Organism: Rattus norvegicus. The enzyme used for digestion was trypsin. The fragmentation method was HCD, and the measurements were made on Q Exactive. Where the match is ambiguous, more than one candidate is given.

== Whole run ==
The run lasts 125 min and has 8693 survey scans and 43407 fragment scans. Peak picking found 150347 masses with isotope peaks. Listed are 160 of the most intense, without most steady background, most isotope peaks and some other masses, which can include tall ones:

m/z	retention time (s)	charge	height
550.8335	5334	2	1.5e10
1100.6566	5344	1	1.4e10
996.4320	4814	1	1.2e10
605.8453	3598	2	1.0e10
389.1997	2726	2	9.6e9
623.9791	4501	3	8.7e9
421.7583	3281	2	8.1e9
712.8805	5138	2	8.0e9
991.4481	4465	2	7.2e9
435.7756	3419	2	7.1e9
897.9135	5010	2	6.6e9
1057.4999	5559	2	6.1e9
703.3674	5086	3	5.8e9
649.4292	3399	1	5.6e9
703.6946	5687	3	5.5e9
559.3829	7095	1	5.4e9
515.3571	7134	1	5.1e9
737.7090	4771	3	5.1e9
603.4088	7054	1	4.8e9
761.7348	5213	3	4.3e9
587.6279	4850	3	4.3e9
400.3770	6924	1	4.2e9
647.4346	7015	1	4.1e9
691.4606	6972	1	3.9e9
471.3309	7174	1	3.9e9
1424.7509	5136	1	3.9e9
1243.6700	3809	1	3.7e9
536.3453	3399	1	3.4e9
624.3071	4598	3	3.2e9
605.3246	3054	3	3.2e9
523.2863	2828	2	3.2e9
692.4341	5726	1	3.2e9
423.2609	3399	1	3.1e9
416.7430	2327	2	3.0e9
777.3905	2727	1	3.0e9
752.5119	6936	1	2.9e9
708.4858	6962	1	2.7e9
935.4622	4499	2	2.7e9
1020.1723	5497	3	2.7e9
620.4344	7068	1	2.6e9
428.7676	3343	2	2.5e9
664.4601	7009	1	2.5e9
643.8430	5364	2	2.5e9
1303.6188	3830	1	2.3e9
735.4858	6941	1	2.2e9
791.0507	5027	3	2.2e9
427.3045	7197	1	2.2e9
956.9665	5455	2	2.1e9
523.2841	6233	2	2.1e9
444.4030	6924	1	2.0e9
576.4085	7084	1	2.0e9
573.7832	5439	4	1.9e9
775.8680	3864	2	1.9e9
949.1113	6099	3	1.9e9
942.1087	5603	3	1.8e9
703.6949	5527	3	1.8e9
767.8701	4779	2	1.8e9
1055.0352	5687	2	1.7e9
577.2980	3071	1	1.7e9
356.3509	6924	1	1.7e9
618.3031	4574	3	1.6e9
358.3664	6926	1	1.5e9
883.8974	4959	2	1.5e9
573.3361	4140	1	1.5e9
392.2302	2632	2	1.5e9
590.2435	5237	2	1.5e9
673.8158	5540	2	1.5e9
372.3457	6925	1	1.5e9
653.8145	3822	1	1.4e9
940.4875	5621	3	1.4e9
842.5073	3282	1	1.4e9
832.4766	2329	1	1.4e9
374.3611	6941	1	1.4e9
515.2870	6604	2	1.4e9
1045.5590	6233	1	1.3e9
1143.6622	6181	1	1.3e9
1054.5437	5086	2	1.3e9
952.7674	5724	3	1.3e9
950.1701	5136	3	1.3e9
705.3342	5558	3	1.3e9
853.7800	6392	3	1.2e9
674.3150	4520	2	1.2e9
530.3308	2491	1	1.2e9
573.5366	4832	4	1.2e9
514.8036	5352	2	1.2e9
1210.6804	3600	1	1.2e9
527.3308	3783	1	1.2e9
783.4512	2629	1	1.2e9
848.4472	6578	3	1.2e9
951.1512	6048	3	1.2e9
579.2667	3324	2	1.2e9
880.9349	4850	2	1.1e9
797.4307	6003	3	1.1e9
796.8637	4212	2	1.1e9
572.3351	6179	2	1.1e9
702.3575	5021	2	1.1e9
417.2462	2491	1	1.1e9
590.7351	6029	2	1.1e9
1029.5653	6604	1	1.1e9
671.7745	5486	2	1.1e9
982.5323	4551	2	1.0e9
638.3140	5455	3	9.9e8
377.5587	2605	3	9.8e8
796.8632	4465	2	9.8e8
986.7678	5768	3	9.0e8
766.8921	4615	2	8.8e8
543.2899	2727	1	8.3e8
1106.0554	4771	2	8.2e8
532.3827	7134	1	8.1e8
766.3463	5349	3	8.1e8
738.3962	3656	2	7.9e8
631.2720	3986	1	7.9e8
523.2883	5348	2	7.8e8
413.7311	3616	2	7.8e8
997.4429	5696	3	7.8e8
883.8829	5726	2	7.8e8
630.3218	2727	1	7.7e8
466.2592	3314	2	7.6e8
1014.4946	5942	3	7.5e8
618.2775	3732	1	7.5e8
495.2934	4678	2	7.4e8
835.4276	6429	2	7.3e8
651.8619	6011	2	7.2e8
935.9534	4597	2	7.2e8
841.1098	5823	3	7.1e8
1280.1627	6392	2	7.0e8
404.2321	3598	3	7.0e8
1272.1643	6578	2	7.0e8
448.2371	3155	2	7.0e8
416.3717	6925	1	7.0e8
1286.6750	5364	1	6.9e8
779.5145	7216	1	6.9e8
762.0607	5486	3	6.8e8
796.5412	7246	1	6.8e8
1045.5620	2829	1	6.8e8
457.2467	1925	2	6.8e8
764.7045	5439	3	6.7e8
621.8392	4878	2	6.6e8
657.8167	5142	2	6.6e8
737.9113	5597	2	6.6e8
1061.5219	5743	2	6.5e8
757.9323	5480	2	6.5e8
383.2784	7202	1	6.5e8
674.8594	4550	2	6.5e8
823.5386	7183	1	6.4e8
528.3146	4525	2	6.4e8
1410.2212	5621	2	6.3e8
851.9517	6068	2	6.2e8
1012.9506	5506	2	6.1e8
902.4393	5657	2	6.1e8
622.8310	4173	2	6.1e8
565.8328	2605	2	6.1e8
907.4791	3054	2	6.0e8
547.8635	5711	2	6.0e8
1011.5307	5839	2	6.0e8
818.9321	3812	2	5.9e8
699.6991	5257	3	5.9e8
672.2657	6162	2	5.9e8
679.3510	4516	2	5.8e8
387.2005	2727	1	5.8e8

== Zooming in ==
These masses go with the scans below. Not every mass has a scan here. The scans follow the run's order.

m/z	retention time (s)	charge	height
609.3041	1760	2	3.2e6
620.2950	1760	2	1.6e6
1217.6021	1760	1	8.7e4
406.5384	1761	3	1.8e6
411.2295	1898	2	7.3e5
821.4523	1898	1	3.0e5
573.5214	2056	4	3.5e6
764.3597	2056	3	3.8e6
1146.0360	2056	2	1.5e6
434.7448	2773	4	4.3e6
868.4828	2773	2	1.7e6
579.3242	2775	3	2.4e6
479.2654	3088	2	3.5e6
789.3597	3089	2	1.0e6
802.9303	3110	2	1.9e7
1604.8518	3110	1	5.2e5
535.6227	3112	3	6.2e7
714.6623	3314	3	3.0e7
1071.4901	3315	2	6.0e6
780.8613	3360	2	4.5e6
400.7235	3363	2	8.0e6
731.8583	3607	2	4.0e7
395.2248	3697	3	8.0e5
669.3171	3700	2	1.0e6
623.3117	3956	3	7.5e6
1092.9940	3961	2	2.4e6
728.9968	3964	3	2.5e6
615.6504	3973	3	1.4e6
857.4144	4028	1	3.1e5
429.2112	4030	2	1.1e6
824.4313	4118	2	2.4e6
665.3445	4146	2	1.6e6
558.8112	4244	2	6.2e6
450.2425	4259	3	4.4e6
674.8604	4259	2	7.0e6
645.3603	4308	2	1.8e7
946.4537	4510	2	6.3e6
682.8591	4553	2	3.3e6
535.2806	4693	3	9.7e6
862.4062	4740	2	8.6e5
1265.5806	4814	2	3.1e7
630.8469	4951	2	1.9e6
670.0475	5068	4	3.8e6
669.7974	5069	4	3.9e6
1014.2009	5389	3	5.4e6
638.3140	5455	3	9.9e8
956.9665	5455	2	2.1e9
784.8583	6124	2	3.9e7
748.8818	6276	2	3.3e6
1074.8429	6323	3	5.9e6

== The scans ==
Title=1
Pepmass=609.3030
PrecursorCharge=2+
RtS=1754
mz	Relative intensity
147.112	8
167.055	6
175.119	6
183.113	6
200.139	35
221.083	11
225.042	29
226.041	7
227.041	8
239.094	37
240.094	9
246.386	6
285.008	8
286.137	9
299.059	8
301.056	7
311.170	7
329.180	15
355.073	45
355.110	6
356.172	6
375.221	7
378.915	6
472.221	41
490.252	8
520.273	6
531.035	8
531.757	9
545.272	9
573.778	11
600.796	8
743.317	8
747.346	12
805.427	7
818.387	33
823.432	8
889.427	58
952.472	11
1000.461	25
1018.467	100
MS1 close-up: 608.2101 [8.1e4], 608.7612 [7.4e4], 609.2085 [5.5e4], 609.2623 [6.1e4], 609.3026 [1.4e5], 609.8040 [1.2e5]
Shortlist:
* AKEAAEQDVEK (confident)
Matched peaks: 1018.467 -> y9, 889.427 -> y8, 200.139 -> b2, 818.387 -> y7, 1000.461 -> y9-18, 329.180 -> b3, 747.346 -> y6, 573.778 -> y10^2+, 600.796 -> parent-17^2+, 490.252 -> y4, 147.112 -> y1, 375.221 -> y3, 311.170 -> b3-18, 356.172 -> b7-17^2+, 183.113 -> b2-17

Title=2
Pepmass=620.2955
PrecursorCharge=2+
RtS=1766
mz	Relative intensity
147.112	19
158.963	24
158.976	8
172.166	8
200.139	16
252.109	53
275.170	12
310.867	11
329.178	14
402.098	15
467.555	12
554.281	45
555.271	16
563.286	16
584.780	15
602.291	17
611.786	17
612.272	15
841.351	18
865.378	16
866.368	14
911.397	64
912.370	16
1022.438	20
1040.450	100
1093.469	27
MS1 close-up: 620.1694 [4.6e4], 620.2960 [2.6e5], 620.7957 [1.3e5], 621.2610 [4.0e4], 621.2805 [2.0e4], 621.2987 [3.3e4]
Compared with scan 1, the neutral mass is about 21.98 Da heavier. The peaks in common include that scan's b2, b3 and y1. Shifted by that mass, divided by the ion's charge: that scan's y8 to 911.397, y9 to 1040.450, y10^2+ to 584.780.
Shortlist:
* AKEAAEQDVEK and a sodium ion in place of a proton (+21.982 Da), position not fixed by the fragments (fairly confident)
Matched peaks: 1040.450 -> y9, 911.397 -> y8, 1093.469 -> b10, 1022.438 -> y9-18, 147.112 -> y1, 611.786 -> parent-17^2+, 200.139 -> b2, 865.378 -> b8, 584.780 -> y10^2+, 329.178 -> b3

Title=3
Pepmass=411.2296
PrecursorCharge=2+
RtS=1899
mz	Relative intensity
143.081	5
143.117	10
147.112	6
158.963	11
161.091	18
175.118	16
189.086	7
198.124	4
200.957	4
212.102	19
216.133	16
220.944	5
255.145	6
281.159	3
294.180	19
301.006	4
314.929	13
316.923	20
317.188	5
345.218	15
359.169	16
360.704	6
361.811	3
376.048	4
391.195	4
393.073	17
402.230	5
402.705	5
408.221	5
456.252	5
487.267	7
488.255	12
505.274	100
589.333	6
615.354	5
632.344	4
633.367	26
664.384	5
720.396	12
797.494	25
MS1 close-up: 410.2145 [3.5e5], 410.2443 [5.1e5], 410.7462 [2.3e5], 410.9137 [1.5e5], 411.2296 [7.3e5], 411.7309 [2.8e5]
Shortlist:
* TSKPNFK (confident)
Matched peaks: 505.274 -> y4, 633.367 -> y5, 294.180 -> y2, 212.102 -> internal PN, 161.091 -> a2, 216.133 -> internal SK, 359.169 -> internal PNF, 720.396 -> y6, 487.267 -> y4-18, 189.086 -> b2, 360.704 -> y6^2+, 147.112 -> y1, 408.221 -> y3, 317.188 -> y5^2+, 198.124 -> internal SK-18, 391.195 -> y3-17

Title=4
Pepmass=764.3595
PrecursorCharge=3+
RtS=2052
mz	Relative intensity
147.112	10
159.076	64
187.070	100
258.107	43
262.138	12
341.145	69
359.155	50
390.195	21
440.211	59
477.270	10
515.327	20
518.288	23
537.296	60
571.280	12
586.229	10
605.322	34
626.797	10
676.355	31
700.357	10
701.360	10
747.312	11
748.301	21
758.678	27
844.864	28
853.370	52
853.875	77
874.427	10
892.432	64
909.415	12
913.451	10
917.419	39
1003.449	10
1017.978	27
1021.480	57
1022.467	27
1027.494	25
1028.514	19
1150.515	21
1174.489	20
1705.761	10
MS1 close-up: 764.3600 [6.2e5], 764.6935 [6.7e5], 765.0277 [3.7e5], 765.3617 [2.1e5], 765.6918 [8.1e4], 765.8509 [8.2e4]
Shortlist:
* DAATVKPTENNEEESASKQDK (confident)
Matched peaks: 187.070 -> b2, 853.875 -> y15^2+ iso1, 341.145 -> b4-18, 159.076 -> a2, 892.432 -> y8, 440.211 -> b5-18, 1021.480 -> y9, 853.370 -> y15^2+, 359.155 -> b4, 258.107 -> b3, 917.419 -> y16^2+, 605.322 -> y5, 676.355 -> y6, 844.864 -> y15-17^2+, 758.678 -> parent-17^3+, 1027.494 -> b10, 518.288 -> y4, 1150.515 -> y10, 390.195 -> y3, 571.280 -> b11^2+, 262.138 -> y2, 147.112 -> y1, 1705.761 -> y15, 626.797 -> b12-18^2+, 913.451 -> b9, 874.427 -> y8-18, 1003.449 -> y9-18

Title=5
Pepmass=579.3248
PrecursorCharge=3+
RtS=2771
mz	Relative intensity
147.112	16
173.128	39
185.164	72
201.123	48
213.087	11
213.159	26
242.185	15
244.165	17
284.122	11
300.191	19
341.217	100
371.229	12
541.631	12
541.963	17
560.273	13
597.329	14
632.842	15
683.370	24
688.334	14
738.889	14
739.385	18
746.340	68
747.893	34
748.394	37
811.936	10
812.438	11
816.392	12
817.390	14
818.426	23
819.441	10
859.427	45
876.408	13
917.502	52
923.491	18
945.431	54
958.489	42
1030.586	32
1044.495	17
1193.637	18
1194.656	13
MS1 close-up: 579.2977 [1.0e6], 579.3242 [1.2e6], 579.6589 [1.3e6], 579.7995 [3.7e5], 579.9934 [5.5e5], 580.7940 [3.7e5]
Shortlist:
* LKETAYIVERPSTTK (confident)
Matched peaks: 917.502 -> y8, 748.394 -> y13^2+ iso1, 747.893 -> y13^2+, 1030.586 -> y9, 683.370 -> y12^2+, 818.426 -> y7, 739.385 -> y13-17^2+, 1193.637 -> y10, 541.963 -> y14^3+ iso1, 147.112 -> y1, 242.185 -> b2, 632.842 -> y11^2+, 738.889 -> y13-18^2+, 597.329 -> y10^2+, 371.229 -> b3, 541.631 -> y14^3+, 812.438 -> y14^2+ iso1, 811.936 -> y14^2+
Probable co-eluting peptide: IVEQDTMPPK, charge 2, m/z 579.30; its peaks: 213.159 -> b2, 244.165 -> y2, 341.217 -> y3, 688.334 -> y6, 816.392 -> y7, 945.431 -> y8, 1044.495 -> y9

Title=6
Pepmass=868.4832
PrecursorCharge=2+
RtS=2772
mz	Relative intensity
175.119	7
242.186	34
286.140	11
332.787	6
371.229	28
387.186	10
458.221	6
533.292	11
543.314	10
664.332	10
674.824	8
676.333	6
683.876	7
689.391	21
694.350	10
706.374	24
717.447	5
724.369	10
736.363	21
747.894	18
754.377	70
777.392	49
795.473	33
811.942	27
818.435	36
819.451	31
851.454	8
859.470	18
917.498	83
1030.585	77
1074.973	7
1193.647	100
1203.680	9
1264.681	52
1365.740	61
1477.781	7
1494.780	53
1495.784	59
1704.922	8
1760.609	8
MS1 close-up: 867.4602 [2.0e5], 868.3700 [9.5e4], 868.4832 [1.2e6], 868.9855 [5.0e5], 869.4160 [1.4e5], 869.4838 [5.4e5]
Same neutral mass as scan 5, in a different charge state and at about the same time. Recurring here: scan 5's b2, b3, y7, y8, y9, y10, y13^2+ and y14^2+.
Shortlist:
* LKETAYIVERPSTTK (confident)
Matched peaks: 1193.647 -> y10, 917.498 -> y8, 1030.585 -> y9, 1365.740 -> y12, 1495.784 -> y13 iso1, 1494.780 -> y13, 1264.681 -> y11, 818.435 -> y7, 242.186 -> b2, 819.451 -> b7, 371.229 -> b3, 811.942 -> y14^2+, 706.374 -> b6, 689.391 -> y6, 747.894 -> y13^2+, 859.470 -> parent-18^2+, 533.292 -> y5, 286.140 -> internal PST, 543.314 -> b5, 387.186 -> internal PSTT, 1203.680 -> b10

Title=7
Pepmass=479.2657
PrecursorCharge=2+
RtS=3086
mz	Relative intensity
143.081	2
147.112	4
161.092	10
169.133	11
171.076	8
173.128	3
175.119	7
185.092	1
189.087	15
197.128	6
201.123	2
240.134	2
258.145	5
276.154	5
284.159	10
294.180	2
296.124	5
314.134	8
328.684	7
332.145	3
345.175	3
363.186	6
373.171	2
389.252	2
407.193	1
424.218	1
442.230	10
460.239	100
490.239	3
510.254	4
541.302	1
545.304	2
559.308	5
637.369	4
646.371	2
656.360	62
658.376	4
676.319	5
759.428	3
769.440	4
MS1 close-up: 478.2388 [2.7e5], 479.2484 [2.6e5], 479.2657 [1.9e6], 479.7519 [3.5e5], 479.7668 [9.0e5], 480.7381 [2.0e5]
Shortlist:
* TSIPVPSEK (confident)
Matched peaks: 460.239 -> y4, 656.360 -> y6, 189.087 -> b2, 169.133 -> internal PV-28, 284.159 -> b3-18, 442.230 -> y4-18, 161.092 -> a2, 314.134 -> internal PSE, 171.076 -> b2-18, 328.684 -> y6^2+, 363.186 -> y3, 197.128 -> internal PV, 296.124 -> internal PSE-18, 559.308 -> y5, 276.154 -> y2, 258.145 -> y2-18, 147.112 -> y1, 769.440 -> y7, 510.254 -> internal PVPSE, 173.128 -> internal SI-28, 345.175 -> y3-18, 201.123 -> internal SI, 294.180 -> internal PVP, 541.302 -> y5-18, 185.092 -> internal PS

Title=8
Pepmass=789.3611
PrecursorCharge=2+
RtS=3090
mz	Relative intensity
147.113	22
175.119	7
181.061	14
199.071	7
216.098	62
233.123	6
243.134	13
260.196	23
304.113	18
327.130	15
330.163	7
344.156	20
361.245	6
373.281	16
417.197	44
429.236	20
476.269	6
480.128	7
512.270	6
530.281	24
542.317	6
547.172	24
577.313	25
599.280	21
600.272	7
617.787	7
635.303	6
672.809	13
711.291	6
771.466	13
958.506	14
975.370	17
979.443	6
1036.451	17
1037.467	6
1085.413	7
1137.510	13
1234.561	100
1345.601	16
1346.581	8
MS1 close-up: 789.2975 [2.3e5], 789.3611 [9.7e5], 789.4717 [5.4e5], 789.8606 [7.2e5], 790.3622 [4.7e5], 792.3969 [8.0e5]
Shortlist:
* SQQPTGSQEMEDLK (confident)
Matched peaks: 1234.561 -> y11, 216.098 -> b2, 260.196 -> y2, 147.113 -> y1, 599.280 -> b6, 344.156 -> b3, 1036.451 -> y9, 1345.601 -> y12-17, 327.130 -> b3-17, 672.809 -> y12-18^2+, 1137.510 -> y10, 617.787 -> y11^2+, 199.071 -> b2-17, 635.303 -> y5, 979.443 -> y8

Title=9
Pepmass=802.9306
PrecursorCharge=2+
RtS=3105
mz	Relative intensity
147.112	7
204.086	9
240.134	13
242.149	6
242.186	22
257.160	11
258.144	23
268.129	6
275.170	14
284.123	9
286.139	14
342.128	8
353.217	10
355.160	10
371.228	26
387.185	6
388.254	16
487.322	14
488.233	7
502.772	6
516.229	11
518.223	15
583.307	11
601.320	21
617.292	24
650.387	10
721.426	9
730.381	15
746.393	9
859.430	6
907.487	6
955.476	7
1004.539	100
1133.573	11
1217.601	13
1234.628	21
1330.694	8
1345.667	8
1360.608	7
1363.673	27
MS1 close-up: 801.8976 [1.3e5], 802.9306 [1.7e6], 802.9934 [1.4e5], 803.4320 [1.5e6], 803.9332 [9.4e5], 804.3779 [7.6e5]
Shortlist:
* LKETEPGEAYVIQK (confident)
Matched peaks: 1004.539 -> y9, 1363.673 -> y12, 371.228 -> b3, 617.292 -> internal PGEAYV, 258.144 -> y2-17, 242.186 -> b2, 601.320 -> b5, 1234.628 -> y11, 388.254 -> y3, 518.223 -> internal PGEAY, 275.170 -> y2, 487.322 -> y4, 1217.601 -> b11, 1133.573 -> y10, 257.160 -> y2-18, 583.307 -> b5-18, 355.160 -> internal PGEA, 353.217 -> b3-18, 650.387 -> y5, 284.123 -> internal EPG, 721.426 -> y6, 746.393 -> y13^2+, 1345.667 -> y12-18, 1330.694 -> b12, 147.112 -> y1, 955.476 -> b9, 488.233 -> internal KETE, 242.149 -> internal IQ, 502.772 -> y9^2+, 907.487 -> y8

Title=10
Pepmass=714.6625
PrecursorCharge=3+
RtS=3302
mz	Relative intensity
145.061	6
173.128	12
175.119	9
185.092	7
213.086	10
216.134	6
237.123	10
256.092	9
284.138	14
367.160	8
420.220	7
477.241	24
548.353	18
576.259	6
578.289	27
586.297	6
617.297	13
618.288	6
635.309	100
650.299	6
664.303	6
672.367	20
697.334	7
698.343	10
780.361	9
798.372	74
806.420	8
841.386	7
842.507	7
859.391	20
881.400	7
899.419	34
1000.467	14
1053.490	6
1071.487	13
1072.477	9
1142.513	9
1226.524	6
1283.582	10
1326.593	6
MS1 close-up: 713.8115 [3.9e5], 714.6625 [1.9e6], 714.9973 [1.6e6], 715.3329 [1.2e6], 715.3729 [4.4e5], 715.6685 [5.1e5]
Shortlist:
* GSESSKPWPDATTYGTGSASR (confident)
Matched peaks: 635.309 -> y7, 798.372 -> y8, 899.419 -> y9, 578.289 -> y6, 477.241 -> y5, 859.391 -> b8, 1000.467 -> y10, 284.138 -> internal PW, 1071.487 -> parent^2+, 617.297 -> y7-18, 213.086 -> internal PD, 1283.582 -> y13, 175.119 -> y1, 256.092 -> b3-18, 780.361 -> y8-18, 1142.513 -> b11, 841.386 -> b8-18, 185.092 -> internal PD-28, 881.400 -> y9-18, 420.220 -> y4, 618.288 -> y7-17, 145.061 -> b2, 576.259 -> b6, 216.134 -> internal SK, 1053.490 -> y11-18, 1226.524 -> b12-17, 1326.593 -> b13-18

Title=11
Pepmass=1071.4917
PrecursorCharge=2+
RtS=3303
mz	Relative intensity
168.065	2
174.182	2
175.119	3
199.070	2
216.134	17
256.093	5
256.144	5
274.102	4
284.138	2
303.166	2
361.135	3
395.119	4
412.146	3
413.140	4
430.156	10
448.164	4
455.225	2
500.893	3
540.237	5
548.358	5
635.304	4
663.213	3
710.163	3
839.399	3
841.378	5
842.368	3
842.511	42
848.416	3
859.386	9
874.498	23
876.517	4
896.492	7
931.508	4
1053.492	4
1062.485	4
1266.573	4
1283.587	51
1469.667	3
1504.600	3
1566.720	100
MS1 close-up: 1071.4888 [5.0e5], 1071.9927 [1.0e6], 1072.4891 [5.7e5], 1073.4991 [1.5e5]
Same neutral mass as scan 10, in a different charge state and at about the same time. Recurring here: that scan's b8, y1, y7 and y13.
Shortlist:
* GSESSKPWPDATTYGTGSASR (fairly confident)
Matched peaks: 1566.720 -> y15, 1283.587 -> y13, 216.134 -> internal SK, 430.156 -> b5-18, 859.386 -> b8, 256.093 -> b3-18, 256.144 -> internal PW-28, 841.378 -> b8-18, 274.102 -> b3, 448.164 -> b5, 1062.485 -> parent-18^2+, 635.304 -> y7, 1266.573 -> y13-17, 1053.492 -> y11-18, 361.135 -> b4, 1469.667 -> y14, 175.119 -> y1, 839.399 -> y16-17^2+, 842.368 -> b8-17, 284.138 -> internal PW, 303.166 -> internal SSK

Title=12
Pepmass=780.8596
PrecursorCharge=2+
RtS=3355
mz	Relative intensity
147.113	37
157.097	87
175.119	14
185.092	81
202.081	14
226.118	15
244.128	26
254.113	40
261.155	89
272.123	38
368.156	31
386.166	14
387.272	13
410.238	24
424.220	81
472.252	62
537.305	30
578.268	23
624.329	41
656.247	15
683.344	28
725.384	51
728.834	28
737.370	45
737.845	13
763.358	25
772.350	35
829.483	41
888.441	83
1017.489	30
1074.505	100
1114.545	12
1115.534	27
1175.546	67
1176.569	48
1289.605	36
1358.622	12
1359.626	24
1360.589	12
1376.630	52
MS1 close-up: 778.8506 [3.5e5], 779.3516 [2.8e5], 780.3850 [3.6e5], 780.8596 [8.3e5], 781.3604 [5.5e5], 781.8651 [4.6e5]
Shortlist:
* SPSNTGEYTSLYNK (confident)
Matched peaks: 1074.505 -> y9, 261.155 -> y2, 157.097 -> a2, 888.441 -> y7, 424.220 -> y3, 185.092 -> b2, 1175.546 -> y10, 1376.630 -> y12, 725.384 -> y6, 624.329 -> y5, 254.113 -> b3-18, 272.123 -> b3, 147.113 -> y1, 1289.605 -> y11, 772.350 -> parent-17^2+, 368.156 -> b4-18, 537.305 -> y4, 1017.489 -> y8, 728.834 -> y13-17^2+, 244.128 -> a3, 1359.626 -> y12-17, 656.247 -> b7-17, 202.081 -> internal SN, 386.166 -> b4, 1358.622 -> y12-18

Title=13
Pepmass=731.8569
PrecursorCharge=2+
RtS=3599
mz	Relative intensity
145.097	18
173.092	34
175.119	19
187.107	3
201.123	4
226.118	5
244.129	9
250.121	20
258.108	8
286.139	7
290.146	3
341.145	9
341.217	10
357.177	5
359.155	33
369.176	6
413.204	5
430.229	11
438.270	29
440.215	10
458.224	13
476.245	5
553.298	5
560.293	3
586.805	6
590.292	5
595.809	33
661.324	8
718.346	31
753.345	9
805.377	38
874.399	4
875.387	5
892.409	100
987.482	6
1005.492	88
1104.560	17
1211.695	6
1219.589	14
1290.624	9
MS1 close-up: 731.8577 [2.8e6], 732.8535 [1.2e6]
Shortlist:
* TAADVLSSGANSVDR (confident)
Matched peaks: 892.409 -> y9, 1005.492 -> y10, 805.377 -> y8, 173.092 -> b2, 359.155 -> b4, 718.346 -> y7, 175.119 -> y1, 145.097 -> a2, 1104.560 -> y11, 1219.589 -> y12, 458.224 -> b5, 430.229 -> a5, 440.215 -> b5-18, 1290.624 -> y13, 341.145 -> b4-18, 244.129 -> b3, 661.324 -> y6, 258.108 -> internal AAD, 286.139 -> internal ADV, 553.298 -> b6-18, 226.118 -> b3-18, 590.292 -> y5, 875.387 -> y9-17, 357.177 -> internal AADV, 476.245 -> y4, 874.399 -> y9-18, 201.123 -> internal LS, 187.107 -> internal SV, 290.146 -> y2

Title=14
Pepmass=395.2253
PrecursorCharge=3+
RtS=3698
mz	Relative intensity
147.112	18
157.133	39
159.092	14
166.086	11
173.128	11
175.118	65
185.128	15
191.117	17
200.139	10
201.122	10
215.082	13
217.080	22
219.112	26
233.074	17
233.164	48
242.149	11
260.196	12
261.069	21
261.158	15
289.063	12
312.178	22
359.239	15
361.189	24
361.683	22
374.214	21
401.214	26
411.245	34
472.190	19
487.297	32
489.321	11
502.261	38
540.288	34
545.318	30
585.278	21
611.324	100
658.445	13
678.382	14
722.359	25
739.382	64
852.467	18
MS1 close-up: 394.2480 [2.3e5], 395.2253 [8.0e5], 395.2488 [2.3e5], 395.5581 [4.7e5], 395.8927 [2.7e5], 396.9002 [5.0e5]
Shortlist:
* LFALQAEVHR (confident)
Matched peaks: 611.324 -> y5, 175.118 -> y1, 739.382 -> y6, 233.164 -> a2, 157.133 -> internal AL-28, 411.245 -> y3, 540.288 -> y4, 219.112 -> internal FA, 722.359 -> y6-17, 361.189 -> y6-18^2+, 312.178 -> y2, 361.683 -> y6-17^2+, 852.467 -> y7, 191.117 -> internal FA-28, 261.158 -> b2, 185.128 -> internal AL, 242.149 -> internal LQ

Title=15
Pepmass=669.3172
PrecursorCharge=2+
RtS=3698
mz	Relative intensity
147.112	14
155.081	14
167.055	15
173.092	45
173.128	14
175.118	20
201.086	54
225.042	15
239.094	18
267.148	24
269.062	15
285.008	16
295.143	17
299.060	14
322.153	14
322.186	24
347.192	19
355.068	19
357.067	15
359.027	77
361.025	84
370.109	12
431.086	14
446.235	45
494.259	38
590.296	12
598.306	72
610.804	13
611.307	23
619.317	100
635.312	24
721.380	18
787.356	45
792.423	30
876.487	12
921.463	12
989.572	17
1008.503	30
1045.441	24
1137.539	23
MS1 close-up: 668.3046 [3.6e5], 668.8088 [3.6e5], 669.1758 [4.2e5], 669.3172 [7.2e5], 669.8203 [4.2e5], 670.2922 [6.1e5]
Shortlist:
* AEESEANIFAEK (confident)
Matched peaks: 201.086 -> b2, 173.092 -> a2, 446.235 -> internal ANIF, 494.259 -> y4, 792.423 -> y7, 1008.503 -> y9, 1045.441 -> b10-17, 1137.539 -> y10, 347.192 -> y3, 721.380 -> y6, 147.112 -> y1, 921.463 -> y8

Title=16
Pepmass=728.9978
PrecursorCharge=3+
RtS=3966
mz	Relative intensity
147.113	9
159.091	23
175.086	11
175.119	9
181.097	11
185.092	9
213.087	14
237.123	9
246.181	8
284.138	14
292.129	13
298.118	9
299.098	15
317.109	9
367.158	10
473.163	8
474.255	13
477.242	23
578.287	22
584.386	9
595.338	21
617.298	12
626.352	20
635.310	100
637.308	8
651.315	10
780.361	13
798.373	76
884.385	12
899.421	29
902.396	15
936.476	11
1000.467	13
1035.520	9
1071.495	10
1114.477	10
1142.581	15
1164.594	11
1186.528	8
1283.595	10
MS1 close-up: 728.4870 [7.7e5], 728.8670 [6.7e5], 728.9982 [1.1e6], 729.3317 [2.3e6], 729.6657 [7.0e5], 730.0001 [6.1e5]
Compared with scan 11, the neutral mass is about 43.00 Da heavier. The peaks in common include scan 11's y1, y7 and y13. Moved by the same mass: scan 11's b3 to 317.109, b8 to 902.396.
Shortlist:
* [+43.0058]-GSESSKPWPDATTYGTGSASR (fairly confident)
Matched peaks: 635.310 -> y7, 798.373 -> y8, 899.421 -> y9, 159.091 -> imm W, 477.242 -> y5, 578.287 -> y6, 902.396 -> b8, 299.098 -> b3-18, 284.138 -> internal PW, 213.087 -> internal PD, 780.361 -> y8-18, 1000.467 -> y10, 617.298 -> y7-18, 884.385 -> b8-18, 1071.495 -> y11, 1283.595 -> y13, 1114.477 -> b10, 185.092 -> internal PD-28, 317.109 -> b3, 175.119 -> y1, 473.163 -> b5-18, 1186.528 -> y12

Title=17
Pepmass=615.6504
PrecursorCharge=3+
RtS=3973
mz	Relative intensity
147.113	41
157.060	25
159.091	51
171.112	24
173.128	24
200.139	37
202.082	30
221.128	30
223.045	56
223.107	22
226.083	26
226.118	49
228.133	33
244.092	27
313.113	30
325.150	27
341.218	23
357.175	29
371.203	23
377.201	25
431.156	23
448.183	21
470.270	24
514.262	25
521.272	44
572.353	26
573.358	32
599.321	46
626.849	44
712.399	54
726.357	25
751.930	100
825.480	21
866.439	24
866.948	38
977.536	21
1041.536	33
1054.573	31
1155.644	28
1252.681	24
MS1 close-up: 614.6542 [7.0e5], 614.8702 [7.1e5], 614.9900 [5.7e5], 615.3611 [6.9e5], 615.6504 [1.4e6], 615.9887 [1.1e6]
Shortlist:
* ENSYVPTTGAIIEVHSK (confident)
Matched peaks: 712.399 -> y6, 599.321 -> y5, 626.849 -> y12^2+, 147.113 -> y1, 1054.573 -> y10, 313.113 -> b3-18, 357.175 -> internal PTTG, 1155.644 -> y11, 244.092 -> b2, 226.083 -> b2-18, 470.270 -> y4, 1252.681 -> y12, 371.203 -> y3, 825.480 -> y7

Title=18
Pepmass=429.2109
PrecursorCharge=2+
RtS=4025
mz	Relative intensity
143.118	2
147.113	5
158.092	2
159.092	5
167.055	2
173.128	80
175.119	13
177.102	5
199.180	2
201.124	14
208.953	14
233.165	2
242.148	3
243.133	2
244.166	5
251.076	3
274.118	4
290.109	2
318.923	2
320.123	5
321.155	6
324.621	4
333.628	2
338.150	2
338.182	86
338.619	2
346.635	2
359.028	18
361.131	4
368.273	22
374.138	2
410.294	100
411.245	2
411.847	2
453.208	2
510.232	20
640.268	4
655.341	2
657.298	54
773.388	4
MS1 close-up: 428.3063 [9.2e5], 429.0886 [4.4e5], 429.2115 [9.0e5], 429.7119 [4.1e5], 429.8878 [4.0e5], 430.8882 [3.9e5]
Shortlist:
* SLFGDYR (confident)
Matched peaks: 338.182 -> y2, 173.128 -> a2, 657.298 -> y5, 510.232 -> y4, 201.124 -> b2, 175.119 -> y1, 321.155 -> y2-17, 320.123 -> internal FGD, 640.268 -> y5-17, 158.092 -> y1-17, 453.208 -> y3

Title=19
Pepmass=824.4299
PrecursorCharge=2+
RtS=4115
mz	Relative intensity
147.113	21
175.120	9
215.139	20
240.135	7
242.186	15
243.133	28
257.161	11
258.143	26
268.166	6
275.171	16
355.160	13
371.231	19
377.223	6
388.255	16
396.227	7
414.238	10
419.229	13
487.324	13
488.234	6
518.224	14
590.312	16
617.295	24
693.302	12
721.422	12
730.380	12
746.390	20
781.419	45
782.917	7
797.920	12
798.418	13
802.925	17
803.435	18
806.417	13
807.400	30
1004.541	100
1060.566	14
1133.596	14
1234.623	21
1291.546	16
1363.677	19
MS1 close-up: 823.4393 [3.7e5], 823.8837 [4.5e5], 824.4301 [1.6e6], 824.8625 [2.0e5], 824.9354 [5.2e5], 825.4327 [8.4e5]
Relative to scan 9, the neutral mass is about 43.00 Da heavier. The peaks in common include scan 9's y3, y4, y6, y9, y10, y11, y12 and y13^2+. Moved by the same mass: scan 9's b3 to 414.238.
Shortlist:
* [+43.0058]-LKETEPGEAYVIQK (fairly confident)
Matched peaks: 1004.541 -> y9, 258.143 -> y2-17, 617.295 -> internal PGEAYV, 1234.623 -> y11, 147.113 -> y1, 746.390 -> y13^2+, 371.231 -> y3-17, 1363.677 -> y12, 388.255 -> y3, 275.171 -> y2, 518.224 -> internal PGEAY, 1133.596 -> y10, 487.324 -> y4, 355.160 -> internal PGEA, 721.422 -> y6, 257.161 -> y2-18, 414.238 -> b3, 396.227 -> b3-18, 488.234 -> internal KETE, 268.166 -> b2-17

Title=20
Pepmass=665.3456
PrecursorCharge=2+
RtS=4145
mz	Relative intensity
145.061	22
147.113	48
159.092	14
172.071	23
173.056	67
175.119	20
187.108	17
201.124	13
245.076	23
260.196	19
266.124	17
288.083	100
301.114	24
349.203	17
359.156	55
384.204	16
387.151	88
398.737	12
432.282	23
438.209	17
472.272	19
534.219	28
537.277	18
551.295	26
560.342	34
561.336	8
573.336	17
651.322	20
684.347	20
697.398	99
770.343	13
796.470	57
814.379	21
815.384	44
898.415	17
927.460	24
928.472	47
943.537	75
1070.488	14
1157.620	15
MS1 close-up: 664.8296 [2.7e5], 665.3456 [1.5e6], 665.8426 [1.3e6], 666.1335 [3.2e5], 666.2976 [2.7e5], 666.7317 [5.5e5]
Shortlist:
* [+43.0058]-EDVFVHQTAIK (fairly confident)
Matched peaks: 288.083 -> b2, 697.398 -> y6, 387.151 -> b3, 943.537 -> y8, 173.056 -> b1, 796.470 -> y7, 359.156 -> a3, 147.113 -> y1, 560.342 -> y5, 534.219 -> b4, 432.282 -> y4, 145.061 -> a1, 260.196 -> y2, 472.272 -> y8^2+, 438.209 -> internal HQTA, 349.203 -> y6^2+, 266.124 -> internal HQ, 384.204 -> internal FVH, 1070.488 -> b9, 770.343 -> b6, 398.737 -> y7^2+

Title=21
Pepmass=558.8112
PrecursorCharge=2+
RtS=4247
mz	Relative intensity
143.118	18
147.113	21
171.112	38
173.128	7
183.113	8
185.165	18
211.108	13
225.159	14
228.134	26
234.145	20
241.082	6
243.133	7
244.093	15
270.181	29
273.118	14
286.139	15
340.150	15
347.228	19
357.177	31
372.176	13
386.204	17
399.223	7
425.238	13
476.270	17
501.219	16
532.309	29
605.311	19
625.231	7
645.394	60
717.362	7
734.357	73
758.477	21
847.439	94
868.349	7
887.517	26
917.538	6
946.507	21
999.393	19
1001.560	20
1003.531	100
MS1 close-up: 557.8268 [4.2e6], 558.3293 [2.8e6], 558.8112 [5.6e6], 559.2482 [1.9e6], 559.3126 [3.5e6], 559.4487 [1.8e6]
Shortlist:
* IGVLEEELSK (confident)
Matched peaks: 1003.531 -> y9, 847.439 -> y7, 734.357 -> y6, 171.112 -> b2, 270.181 -> b3, 946.507 -> y8, 147.113 -> y1, 234.145 -> y2, 605.311 -> y5, 347.228 -> y3, 143.118 -> a2, 476.270 -> y4, 501.219 -> internal LEEE, 372.176 -> internal LEE, 243.133 -> internal LE, 399.223 -> internal GVLE
Probable co-eluting peptide: INEILSNALK, charge 2, m/z 557.83; its peaks: 228.134 -> b2, 357.177 -> b3, 532.309 -> y5, 645.394 -> y6, 758.477 -> y7, 887.517 -> y8, 1001.560 -> y9

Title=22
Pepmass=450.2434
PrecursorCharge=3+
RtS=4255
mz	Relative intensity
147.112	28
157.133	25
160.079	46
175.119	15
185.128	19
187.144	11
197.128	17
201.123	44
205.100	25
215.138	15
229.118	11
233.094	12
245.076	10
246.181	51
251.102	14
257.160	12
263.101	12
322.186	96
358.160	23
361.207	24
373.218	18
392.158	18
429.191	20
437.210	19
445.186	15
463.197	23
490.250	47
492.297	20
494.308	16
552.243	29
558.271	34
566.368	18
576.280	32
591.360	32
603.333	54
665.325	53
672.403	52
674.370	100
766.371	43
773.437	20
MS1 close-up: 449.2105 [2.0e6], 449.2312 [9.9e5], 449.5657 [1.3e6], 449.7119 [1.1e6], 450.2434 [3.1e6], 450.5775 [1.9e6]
Shortlist:
* KQC[+31.9898]ALVALEDVK (fairly confident)
Matched peaks: 674.370 -> y6, 603.333 -> y5, 246.181 -> y2, 490.250 -> y4, 558.271 -> b5-18, 576.280 -> b5, 147.112 -> y1, 361.207 -> y3, 463.197 -> b4, 358.160 -> internal LED, 773.437 -> y7, 392.158 -> b3, 445.186 -> b4-18, 257.160 -> b2

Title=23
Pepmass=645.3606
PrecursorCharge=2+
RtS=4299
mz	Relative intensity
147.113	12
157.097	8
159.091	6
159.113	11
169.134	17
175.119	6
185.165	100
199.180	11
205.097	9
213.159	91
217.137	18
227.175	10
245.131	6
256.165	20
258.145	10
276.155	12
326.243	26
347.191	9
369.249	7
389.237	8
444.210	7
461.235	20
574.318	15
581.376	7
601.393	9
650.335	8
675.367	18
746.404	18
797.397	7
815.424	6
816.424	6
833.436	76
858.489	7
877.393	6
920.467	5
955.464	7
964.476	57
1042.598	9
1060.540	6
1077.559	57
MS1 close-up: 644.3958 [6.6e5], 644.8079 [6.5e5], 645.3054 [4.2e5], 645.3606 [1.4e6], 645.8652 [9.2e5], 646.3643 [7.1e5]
Shortlist:
* VILMSATLNAEK (confident)
Matched peaks: 185.165 -> a2, 213.159 -> b2, 833.436 -> y8, 964.476 -> y9, 1077.559 -> y10, 326.243 -> b3, 461.235 -> y4, 217.137 -> internal LM-28, 675.367 -> y6, 746.404 -> y7, 574.318 -> y5, 276.155 -> y2, 147.113 -> y1, 199.180 -> internal IL-28, 258.145 -> y2-18, 227.175 -> internal IL, 347.191 -> y3, 444.210 -> y4-17, 245.131 -> internal LM, 1060.540 -> y10-17, 816.424 -> y8-18 iso1, 815.424 -> y8-18

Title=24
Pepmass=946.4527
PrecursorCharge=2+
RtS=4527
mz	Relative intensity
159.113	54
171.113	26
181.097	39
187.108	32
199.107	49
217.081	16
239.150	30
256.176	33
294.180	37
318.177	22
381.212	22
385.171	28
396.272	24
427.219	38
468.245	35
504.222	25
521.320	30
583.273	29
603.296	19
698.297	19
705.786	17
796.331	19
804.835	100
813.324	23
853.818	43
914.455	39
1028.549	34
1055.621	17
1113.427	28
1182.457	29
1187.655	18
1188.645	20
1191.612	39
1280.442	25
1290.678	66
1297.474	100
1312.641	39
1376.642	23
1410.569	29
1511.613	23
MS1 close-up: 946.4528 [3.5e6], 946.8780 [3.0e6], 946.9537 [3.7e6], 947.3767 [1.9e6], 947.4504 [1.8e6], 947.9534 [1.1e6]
Shortlist: unidentified

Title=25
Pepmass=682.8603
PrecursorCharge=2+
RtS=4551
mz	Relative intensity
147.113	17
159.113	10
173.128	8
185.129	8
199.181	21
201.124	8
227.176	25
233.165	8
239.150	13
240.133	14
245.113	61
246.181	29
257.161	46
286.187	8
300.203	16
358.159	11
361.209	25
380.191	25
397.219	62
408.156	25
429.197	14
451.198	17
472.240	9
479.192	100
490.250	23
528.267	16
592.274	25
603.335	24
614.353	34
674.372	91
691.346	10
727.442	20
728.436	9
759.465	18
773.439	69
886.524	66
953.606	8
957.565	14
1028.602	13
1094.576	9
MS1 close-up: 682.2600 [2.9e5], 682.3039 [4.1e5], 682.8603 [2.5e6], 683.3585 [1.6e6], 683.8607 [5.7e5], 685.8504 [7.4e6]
Compared with scan 22, the neutral mass is about 16.00 Da heavier. Shared peaks include that scan's b2, y1, y2, y3, y4, y5, y6 and y7. Shifted by that mass: scan 22's b3 to 408.156, b4 to 479.192, b5 to 592.274.
Shortlist:
* KQC[+47.9847]ALVALEDVK (fairly confident)
Matched peaks: 479.192 -> b4, 674.372 -> y6, 773.439 -> y7, 886.524 -> y8, 257.161 -> b2, 246.181 -> y2, 592.274 -> b5, 408.156 -> b3, 361.209 -> y3, 603.335 -> y5, 490.250 -> y4, 147.113 -> y1, 451.198 -> a4, 957.565 -> y9, 429.197 -> internal ALED, 240.133 -> b2-17, 239.150 -> b2-18, 358.159 -> internal LED, 691.346 -> b6, 472.240 -> y4-18, 185.129 -> internal AL

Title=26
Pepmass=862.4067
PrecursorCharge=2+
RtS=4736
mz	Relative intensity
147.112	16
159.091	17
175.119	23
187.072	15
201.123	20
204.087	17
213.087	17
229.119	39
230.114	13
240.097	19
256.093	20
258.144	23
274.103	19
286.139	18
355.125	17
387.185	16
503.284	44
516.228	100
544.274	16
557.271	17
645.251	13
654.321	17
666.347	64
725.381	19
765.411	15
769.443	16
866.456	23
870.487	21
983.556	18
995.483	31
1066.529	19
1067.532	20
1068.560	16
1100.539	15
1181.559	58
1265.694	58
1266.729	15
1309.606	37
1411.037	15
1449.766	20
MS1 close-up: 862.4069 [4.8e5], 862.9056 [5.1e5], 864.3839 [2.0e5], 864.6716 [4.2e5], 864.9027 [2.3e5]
Shortlist:
* ADVEQDAETVYNLEK (confident)
Matched peaks: 666.347 -> y5, 1181.559 -> y10, 503.284 -> y4, 1309.606 -> y11, 258.144 -> a3, 866.456 -> y7, 1067.532 -> y9 iso1, 1066.529 -> y9, 286.139 -> b3, 147.112 -> y1, 187.072 -> b2, 765.411 -> y6

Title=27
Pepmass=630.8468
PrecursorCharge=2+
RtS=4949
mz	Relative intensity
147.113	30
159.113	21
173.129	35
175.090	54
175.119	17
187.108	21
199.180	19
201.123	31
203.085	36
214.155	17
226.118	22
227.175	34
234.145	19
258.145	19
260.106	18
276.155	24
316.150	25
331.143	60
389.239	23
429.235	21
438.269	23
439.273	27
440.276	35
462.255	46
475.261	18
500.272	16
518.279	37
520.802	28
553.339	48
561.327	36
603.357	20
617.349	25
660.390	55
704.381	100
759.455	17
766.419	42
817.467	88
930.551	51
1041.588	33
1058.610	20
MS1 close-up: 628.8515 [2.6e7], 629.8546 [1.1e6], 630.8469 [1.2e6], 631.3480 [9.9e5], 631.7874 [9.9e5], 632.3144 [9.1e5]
Shortlist:
* AMQLLSVEIEK (confident)
Matched peaks: 704.381 -> y6, 817.467 -> y7, 331.143 -> b3, 175.090 -> a2, 930.551 -> y8, 518.279 -> y4, 203.085 -> b2, 173.129 -> internal LS-28, 227.175 -> internal LL, 1041.588 -> y9-17, 201.123 -> internal LS, 147.113 -> y1, 520.802 -> y9-18^2+, 617.349 -> y5, 316.150 -> internal SVE, 276.155 -> y2, 389.239 -> y3, 159.113 -> internal SV-28, 429.235 -> internal LSVE, 187.108 -> internal SV, 1058.610 -> y9, 199.180 -> internal LL-28, 258.145 -> y2-18, 260.106 -> internal MQ, 500.272 -> y4-18

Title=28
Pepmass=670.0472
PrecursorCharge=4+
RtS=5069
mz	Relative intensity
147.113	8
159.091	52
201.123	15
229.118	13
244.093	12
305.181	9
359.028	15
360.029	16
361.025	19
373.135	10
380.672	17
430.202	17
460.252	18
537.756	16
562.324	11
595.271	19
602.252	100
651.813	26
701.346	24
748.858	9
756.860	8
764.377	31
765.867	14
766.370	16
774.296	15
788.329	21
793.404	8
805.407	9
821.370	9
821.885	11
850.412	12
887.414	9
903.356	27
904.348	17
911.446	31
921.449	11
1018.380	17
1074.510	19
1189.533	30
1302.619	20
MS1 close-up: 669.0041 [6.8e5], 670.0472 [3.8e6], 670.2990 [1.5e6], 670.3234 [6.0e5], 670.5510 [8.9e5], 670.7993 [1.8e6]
Shortlist:
* GRTDGDWDDQEVLDYFSDKESAK as its M+1 isotope (confident)
Matched peaks: 602.252 -> b6, 159.091 -> imm W, 764.377 -> y7, 911.446 -> y8, 1189.533 -> y10, 903.356 -> b8, 651.813 -> y11^2+, 701.346 -> y12^2+, 788.329 -> b7, 1302.619 -> y11, 595.271 -> y10^2+, 1074.510 -> y9, 1018.380 -> b9, 430.202 -> b4, 537.756 -> y9^2+, 766.370 -> y13^2+ iso1, 201.123 -> y2-17, 765.867 -> y13^2+, 229.118 -> internal EV, 244.093 -> internal DQ, 562.324 -> y5, 373.135 -> internal DQE, 305.181 -> y3, 887.414 -> y15^2+, 756.860 -> y13-18^2+, 147.113 -> y1

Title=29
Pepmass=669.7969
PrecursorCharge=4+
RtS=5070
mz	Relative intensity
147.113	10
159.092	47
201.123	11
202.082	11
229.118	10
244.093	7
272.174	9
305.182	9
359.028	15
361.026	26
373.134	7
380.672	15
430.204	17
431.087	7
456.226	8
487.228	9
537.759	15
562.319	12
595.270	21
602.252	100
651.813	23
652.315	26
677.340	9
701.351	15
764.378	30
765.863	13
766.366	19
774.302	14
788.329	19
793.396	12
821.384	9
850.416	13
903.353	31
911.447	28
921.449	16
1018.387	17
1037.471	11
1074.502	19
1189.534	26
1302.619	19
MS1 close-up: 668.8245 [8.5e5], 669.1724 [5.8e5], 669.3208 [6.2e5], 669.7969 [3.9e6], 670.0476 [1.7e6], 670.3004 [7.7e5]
Shortlist:
* GRTDGDWDDQEVLDYFSDKESAK (confident)
Matched peaks: 602.252 -> b6, 159.092 -> imm W, 903.353 -> b8, 764.378 -> y7, 911.447 -> y8, 652.315 -> y11^2+ iso1, 1189.534 -> y10, 651.813 -> y11^2+, 595.270 -> y10^2+, 766.366 -> y13^2+ iso1, 1074.502 -> y9, 1302.619 -> y11, 788.329 -> b7, 430.204 -> b4, 1018.387 -> b9, 701.351 -> y12^2+, 537.759 -> y9^2+, 765.863 -> y13^2+, 562.319 -> y5, 201.123 -> y2-17, 147.113 -> y1, 229.118 -> internal EV, 487.228 -> b5, 305.182 -> y3, 677.340 -> y6, 821.384 -> y14-17^2+, 456.226 -> y8^2+, 244.093 -> internal DQ, 373.134 -> internal DQE

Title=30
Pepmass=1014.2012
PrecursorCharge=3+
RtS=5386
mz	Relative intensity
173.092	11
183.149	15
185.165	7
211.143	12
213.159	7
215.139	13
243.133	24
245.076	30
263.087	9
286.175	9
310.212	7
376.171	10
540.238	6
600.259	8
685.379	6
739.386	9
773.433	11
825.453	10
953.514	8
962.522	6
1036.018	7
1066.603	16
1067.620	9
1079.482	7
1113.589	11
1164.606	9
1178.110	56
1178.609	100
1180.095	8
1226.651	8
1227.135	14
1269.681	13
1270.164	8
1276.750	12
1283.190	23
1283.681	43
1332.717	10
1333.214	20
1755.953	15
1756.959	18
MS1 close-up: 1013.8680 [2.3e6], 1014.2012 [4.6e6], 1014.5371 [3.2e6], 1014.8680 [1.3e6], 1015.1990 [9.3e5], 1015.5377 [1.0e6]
Shortlist:
* TALMTVRPPVPLPASSHPASTNEPIVLED as its M+1 isotope (fairly confident)
Matched peaks: 1178.609 -> b23^2+ iso1, 1178.110 -> b23^2+, 1283.681 -> b25^2+ iso1, 245.076 -> y2-18, 243.133 -> internal LE, 1283.190 -> b25^2+, 1333.214 -> b26^2+ iso1, 1756.959 -> b17 iso1, 1066.603 -> b10, 183.149 -> internal PL-28, 1755.953 -> b17, 215.139 -> internal LE-28, 1276.750 -> b12, 211.143 -> internal PL, 1113.589 -> b22^2+, 773.433 -> b7, 173.092 -> b2, 1332.717 -> b26^2+, 376.171 -> y3, 286.175 -> b3, 263.087 -> y2, 600.259 -> internal PASTNE, 1226.651 -> b24^2+, 953.514 -> b19-18^2+, 310.212 -> internal VPL, 213.159 -> internal IV, 185.165 -> internal IV-28, 962.522 -> b19^2+, 685.379 -> y6

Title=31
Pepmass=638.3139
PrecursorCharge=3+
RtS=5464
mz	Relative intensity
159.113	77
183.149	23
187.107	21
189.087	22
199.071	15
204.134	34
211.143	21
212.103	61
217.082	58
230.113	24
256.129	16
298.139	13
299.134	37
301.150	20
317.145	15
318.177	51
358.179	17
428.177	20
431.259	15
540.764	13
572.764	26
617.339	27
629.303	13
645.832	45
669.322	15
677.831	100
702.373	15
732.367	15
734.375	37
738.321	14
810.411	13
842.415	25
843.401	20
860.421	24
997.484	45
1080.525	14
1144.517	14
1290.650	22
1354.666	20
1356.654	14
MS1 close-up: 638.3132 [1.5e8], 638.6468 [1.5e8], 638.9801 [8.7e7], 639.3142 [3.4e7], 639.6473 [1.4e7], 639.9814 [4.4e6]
Shortlist:
* [+43.0058]-SVSELPIM[+15.9949]HQDWLNGK (fairly confident)
Matched peaks: 677.831 -> y11^2+, 212.103 -> b2-18, 217.082 -> internal SE, 318.177 -> y3, 645.832 -> y11-64^2+, 997.484 -> y8, 299.134 -> b3-18, 734.375 -> y12^2+, 204.134 -> y2, 617.339 -> y5, 572.764 -> y9^2+, 842.415 -> y14^2+, 860.421 -> y7, 230.113 -> b2, 183.149 -> internal LP-28, 1290.650 -> y11-64, 189.087 -> internal SE-28, 187.107 -> y2-17, 211.143 -> internal LP, 843.401 -> y7-17, 1354.666 -> y11, 301.150 -> y3-17, 428.177 -> b4-18, 358.179 -> internal PIM[+15.9949], 669.322 -> y11-17^2+, 431.259 -> y4, 702.373 -> y12-64^2+, 199.071 -> internal SE-18, 317.145 -> b3, 732.367 -> y6, 738.321 -> internal PIM[+15.9949]HQD, 1144.517 -> y9, 1080.525 -> y9-64, 810.411 -> y14-64^2+, 629.303 -> y10^2+, 540.764 -> y9-64^2+

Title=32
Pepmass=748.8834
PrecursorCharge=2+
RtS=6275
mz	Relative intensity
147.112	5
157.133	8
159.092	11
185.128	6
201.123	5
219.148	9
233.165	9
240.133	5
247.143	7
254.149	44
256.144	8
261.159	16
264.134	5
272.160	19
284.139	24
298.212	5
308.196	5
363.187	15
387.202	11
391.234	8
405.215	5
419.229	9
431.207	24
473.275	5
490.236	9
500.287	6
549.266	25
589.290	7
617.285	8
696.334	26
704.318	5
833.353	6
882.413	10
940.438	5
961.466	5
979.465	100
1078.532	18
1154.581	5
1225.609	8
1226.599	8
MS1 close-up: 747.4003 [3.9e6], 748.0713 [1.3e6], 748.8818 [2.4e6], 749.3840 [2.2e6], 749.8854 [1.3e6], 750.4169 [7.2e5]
Shortlist:
* GTIFVPWFWSEK (confident)
Matched peaks: 979.465 -> y7, 254.149 -> b3-18, 696.334 -> y5, 549.266 -> y4, 431.207 -> internal PWF, 284.139 -> internal PW, 272.160 -> b3, 1078.532 -> y8, 261.159 -> internal IF, 363.187 -> y3, 159.092 -> imm W, 882.413 -> y6, 419.229 -> b4, 219.148 -> internal FV-28, 233.165 -> internal IF-28, 490.236 -> y7^2+, 391.234 -> a4, 256.144 -> internal PW-28, 617.285 -> internal PWFW, 1225.609 -> y9, 247.143 -> internal FV, 500.287 -> b5-18, 147.112 -> y1, 704.318 -> internal PWFWS

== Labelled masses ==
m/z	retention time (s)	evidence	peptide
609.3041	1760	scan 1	AKEAAEQDVEK
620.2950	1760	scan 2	AKEAAEQDVEK with a sodium ion in place of a proton (+21.982 Da) (unlocalised)
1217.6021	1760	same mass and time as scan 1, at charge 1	AKEAAEQDVEK
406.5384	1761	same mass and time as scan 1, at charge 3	AKEAAEQDVEK
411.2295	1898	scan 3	TSKPNFK
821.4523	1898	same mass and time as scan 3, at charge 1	TSKPNFK
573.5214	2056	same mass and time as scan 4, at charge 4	DAATVKPTENNEEESASKQDK
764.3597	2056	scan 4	DAATVKPTENNEEESASKQDK
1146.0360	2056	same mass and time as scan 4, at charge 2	DAATVKPTENNEEESASKQDK
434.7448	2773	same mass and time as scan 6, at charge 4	LKETAYIVERPSTTK
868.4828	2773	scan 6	LKETAYIVERPSTTK
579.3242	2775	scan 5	LKETAYIVERPSTTK
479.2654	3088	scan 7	TSIPVPSEK
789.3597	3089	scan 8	SQQPTGSQEMEDLK
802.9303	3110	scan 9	LKETEPGEAYVIQK
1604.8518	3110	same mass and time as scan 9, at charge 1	LKETEPGEAYVIQK
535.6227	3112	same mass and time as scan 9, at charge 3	LKETEPGEAYVIQK
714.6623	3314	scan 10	GSESSKPWPDATTYGTGSASR
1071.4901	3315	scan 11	GSESSKPWPDATTYGTGSASR
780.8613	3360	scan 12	SPSNTGEYTSLYNK
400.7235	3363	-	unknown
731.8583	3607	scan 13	TAADVLSSGANSVDR
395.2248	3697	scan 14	LFALQAEVHR
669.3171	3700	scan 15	AEESEANIFAEK
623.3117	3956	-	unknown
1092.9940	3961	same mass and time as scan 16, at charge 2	[+43.0058]-GSESSKPWPDATTYGTGSASR
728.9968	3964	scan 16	[+43.0058]-GSESSKPWPDATTYGTGSASR
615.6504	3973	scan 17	ENSYVPTTGAIIEVHSK
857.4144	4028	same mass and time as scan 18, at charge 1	SLFGDYR
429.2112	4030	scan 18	SLFGDYR
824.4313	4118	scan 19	[+43.0058]-LKETEPGEAYVIQK
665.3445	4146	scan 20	[+43.0058]-EDVFVHQTAIK
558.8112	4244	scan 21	IGVLEEELSK
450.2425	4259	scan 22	KQC[+31.9898]ALVALEDVK
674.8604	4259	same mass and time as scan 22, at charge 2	KQC[+31.9898]ALVALEDVK
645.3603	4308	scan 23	VILMSATLNAEK
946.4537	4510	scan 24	unknown
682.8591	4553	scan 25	KQC[+47.9847]ALVALEDVK
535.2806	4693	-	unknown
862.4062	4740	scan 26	ADVEQDAETVYNLEK
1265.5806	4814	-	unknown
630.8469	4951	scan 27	AMQLLSVEIEK
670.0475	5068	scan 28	GRTDGDWDDQEVLDYFSDKESAK as its M+1 isotope
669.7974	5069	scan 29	GRTDGDWDDQEVLDYFSDKESAK
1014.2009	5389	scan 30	TALMTVRPPVPLPASSHPASTNEPIVLED as its M+1 isotope
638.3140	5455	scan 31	[+43.0058]-SVSELPIM[+15.9949]HQDWLNGK
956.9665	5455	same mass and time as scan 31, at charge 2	[+43.0058]-SVSELPIM[+15.9949]HQDWLNGK
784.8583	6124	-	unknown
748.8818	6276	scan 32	GTIFVPWFWSEK
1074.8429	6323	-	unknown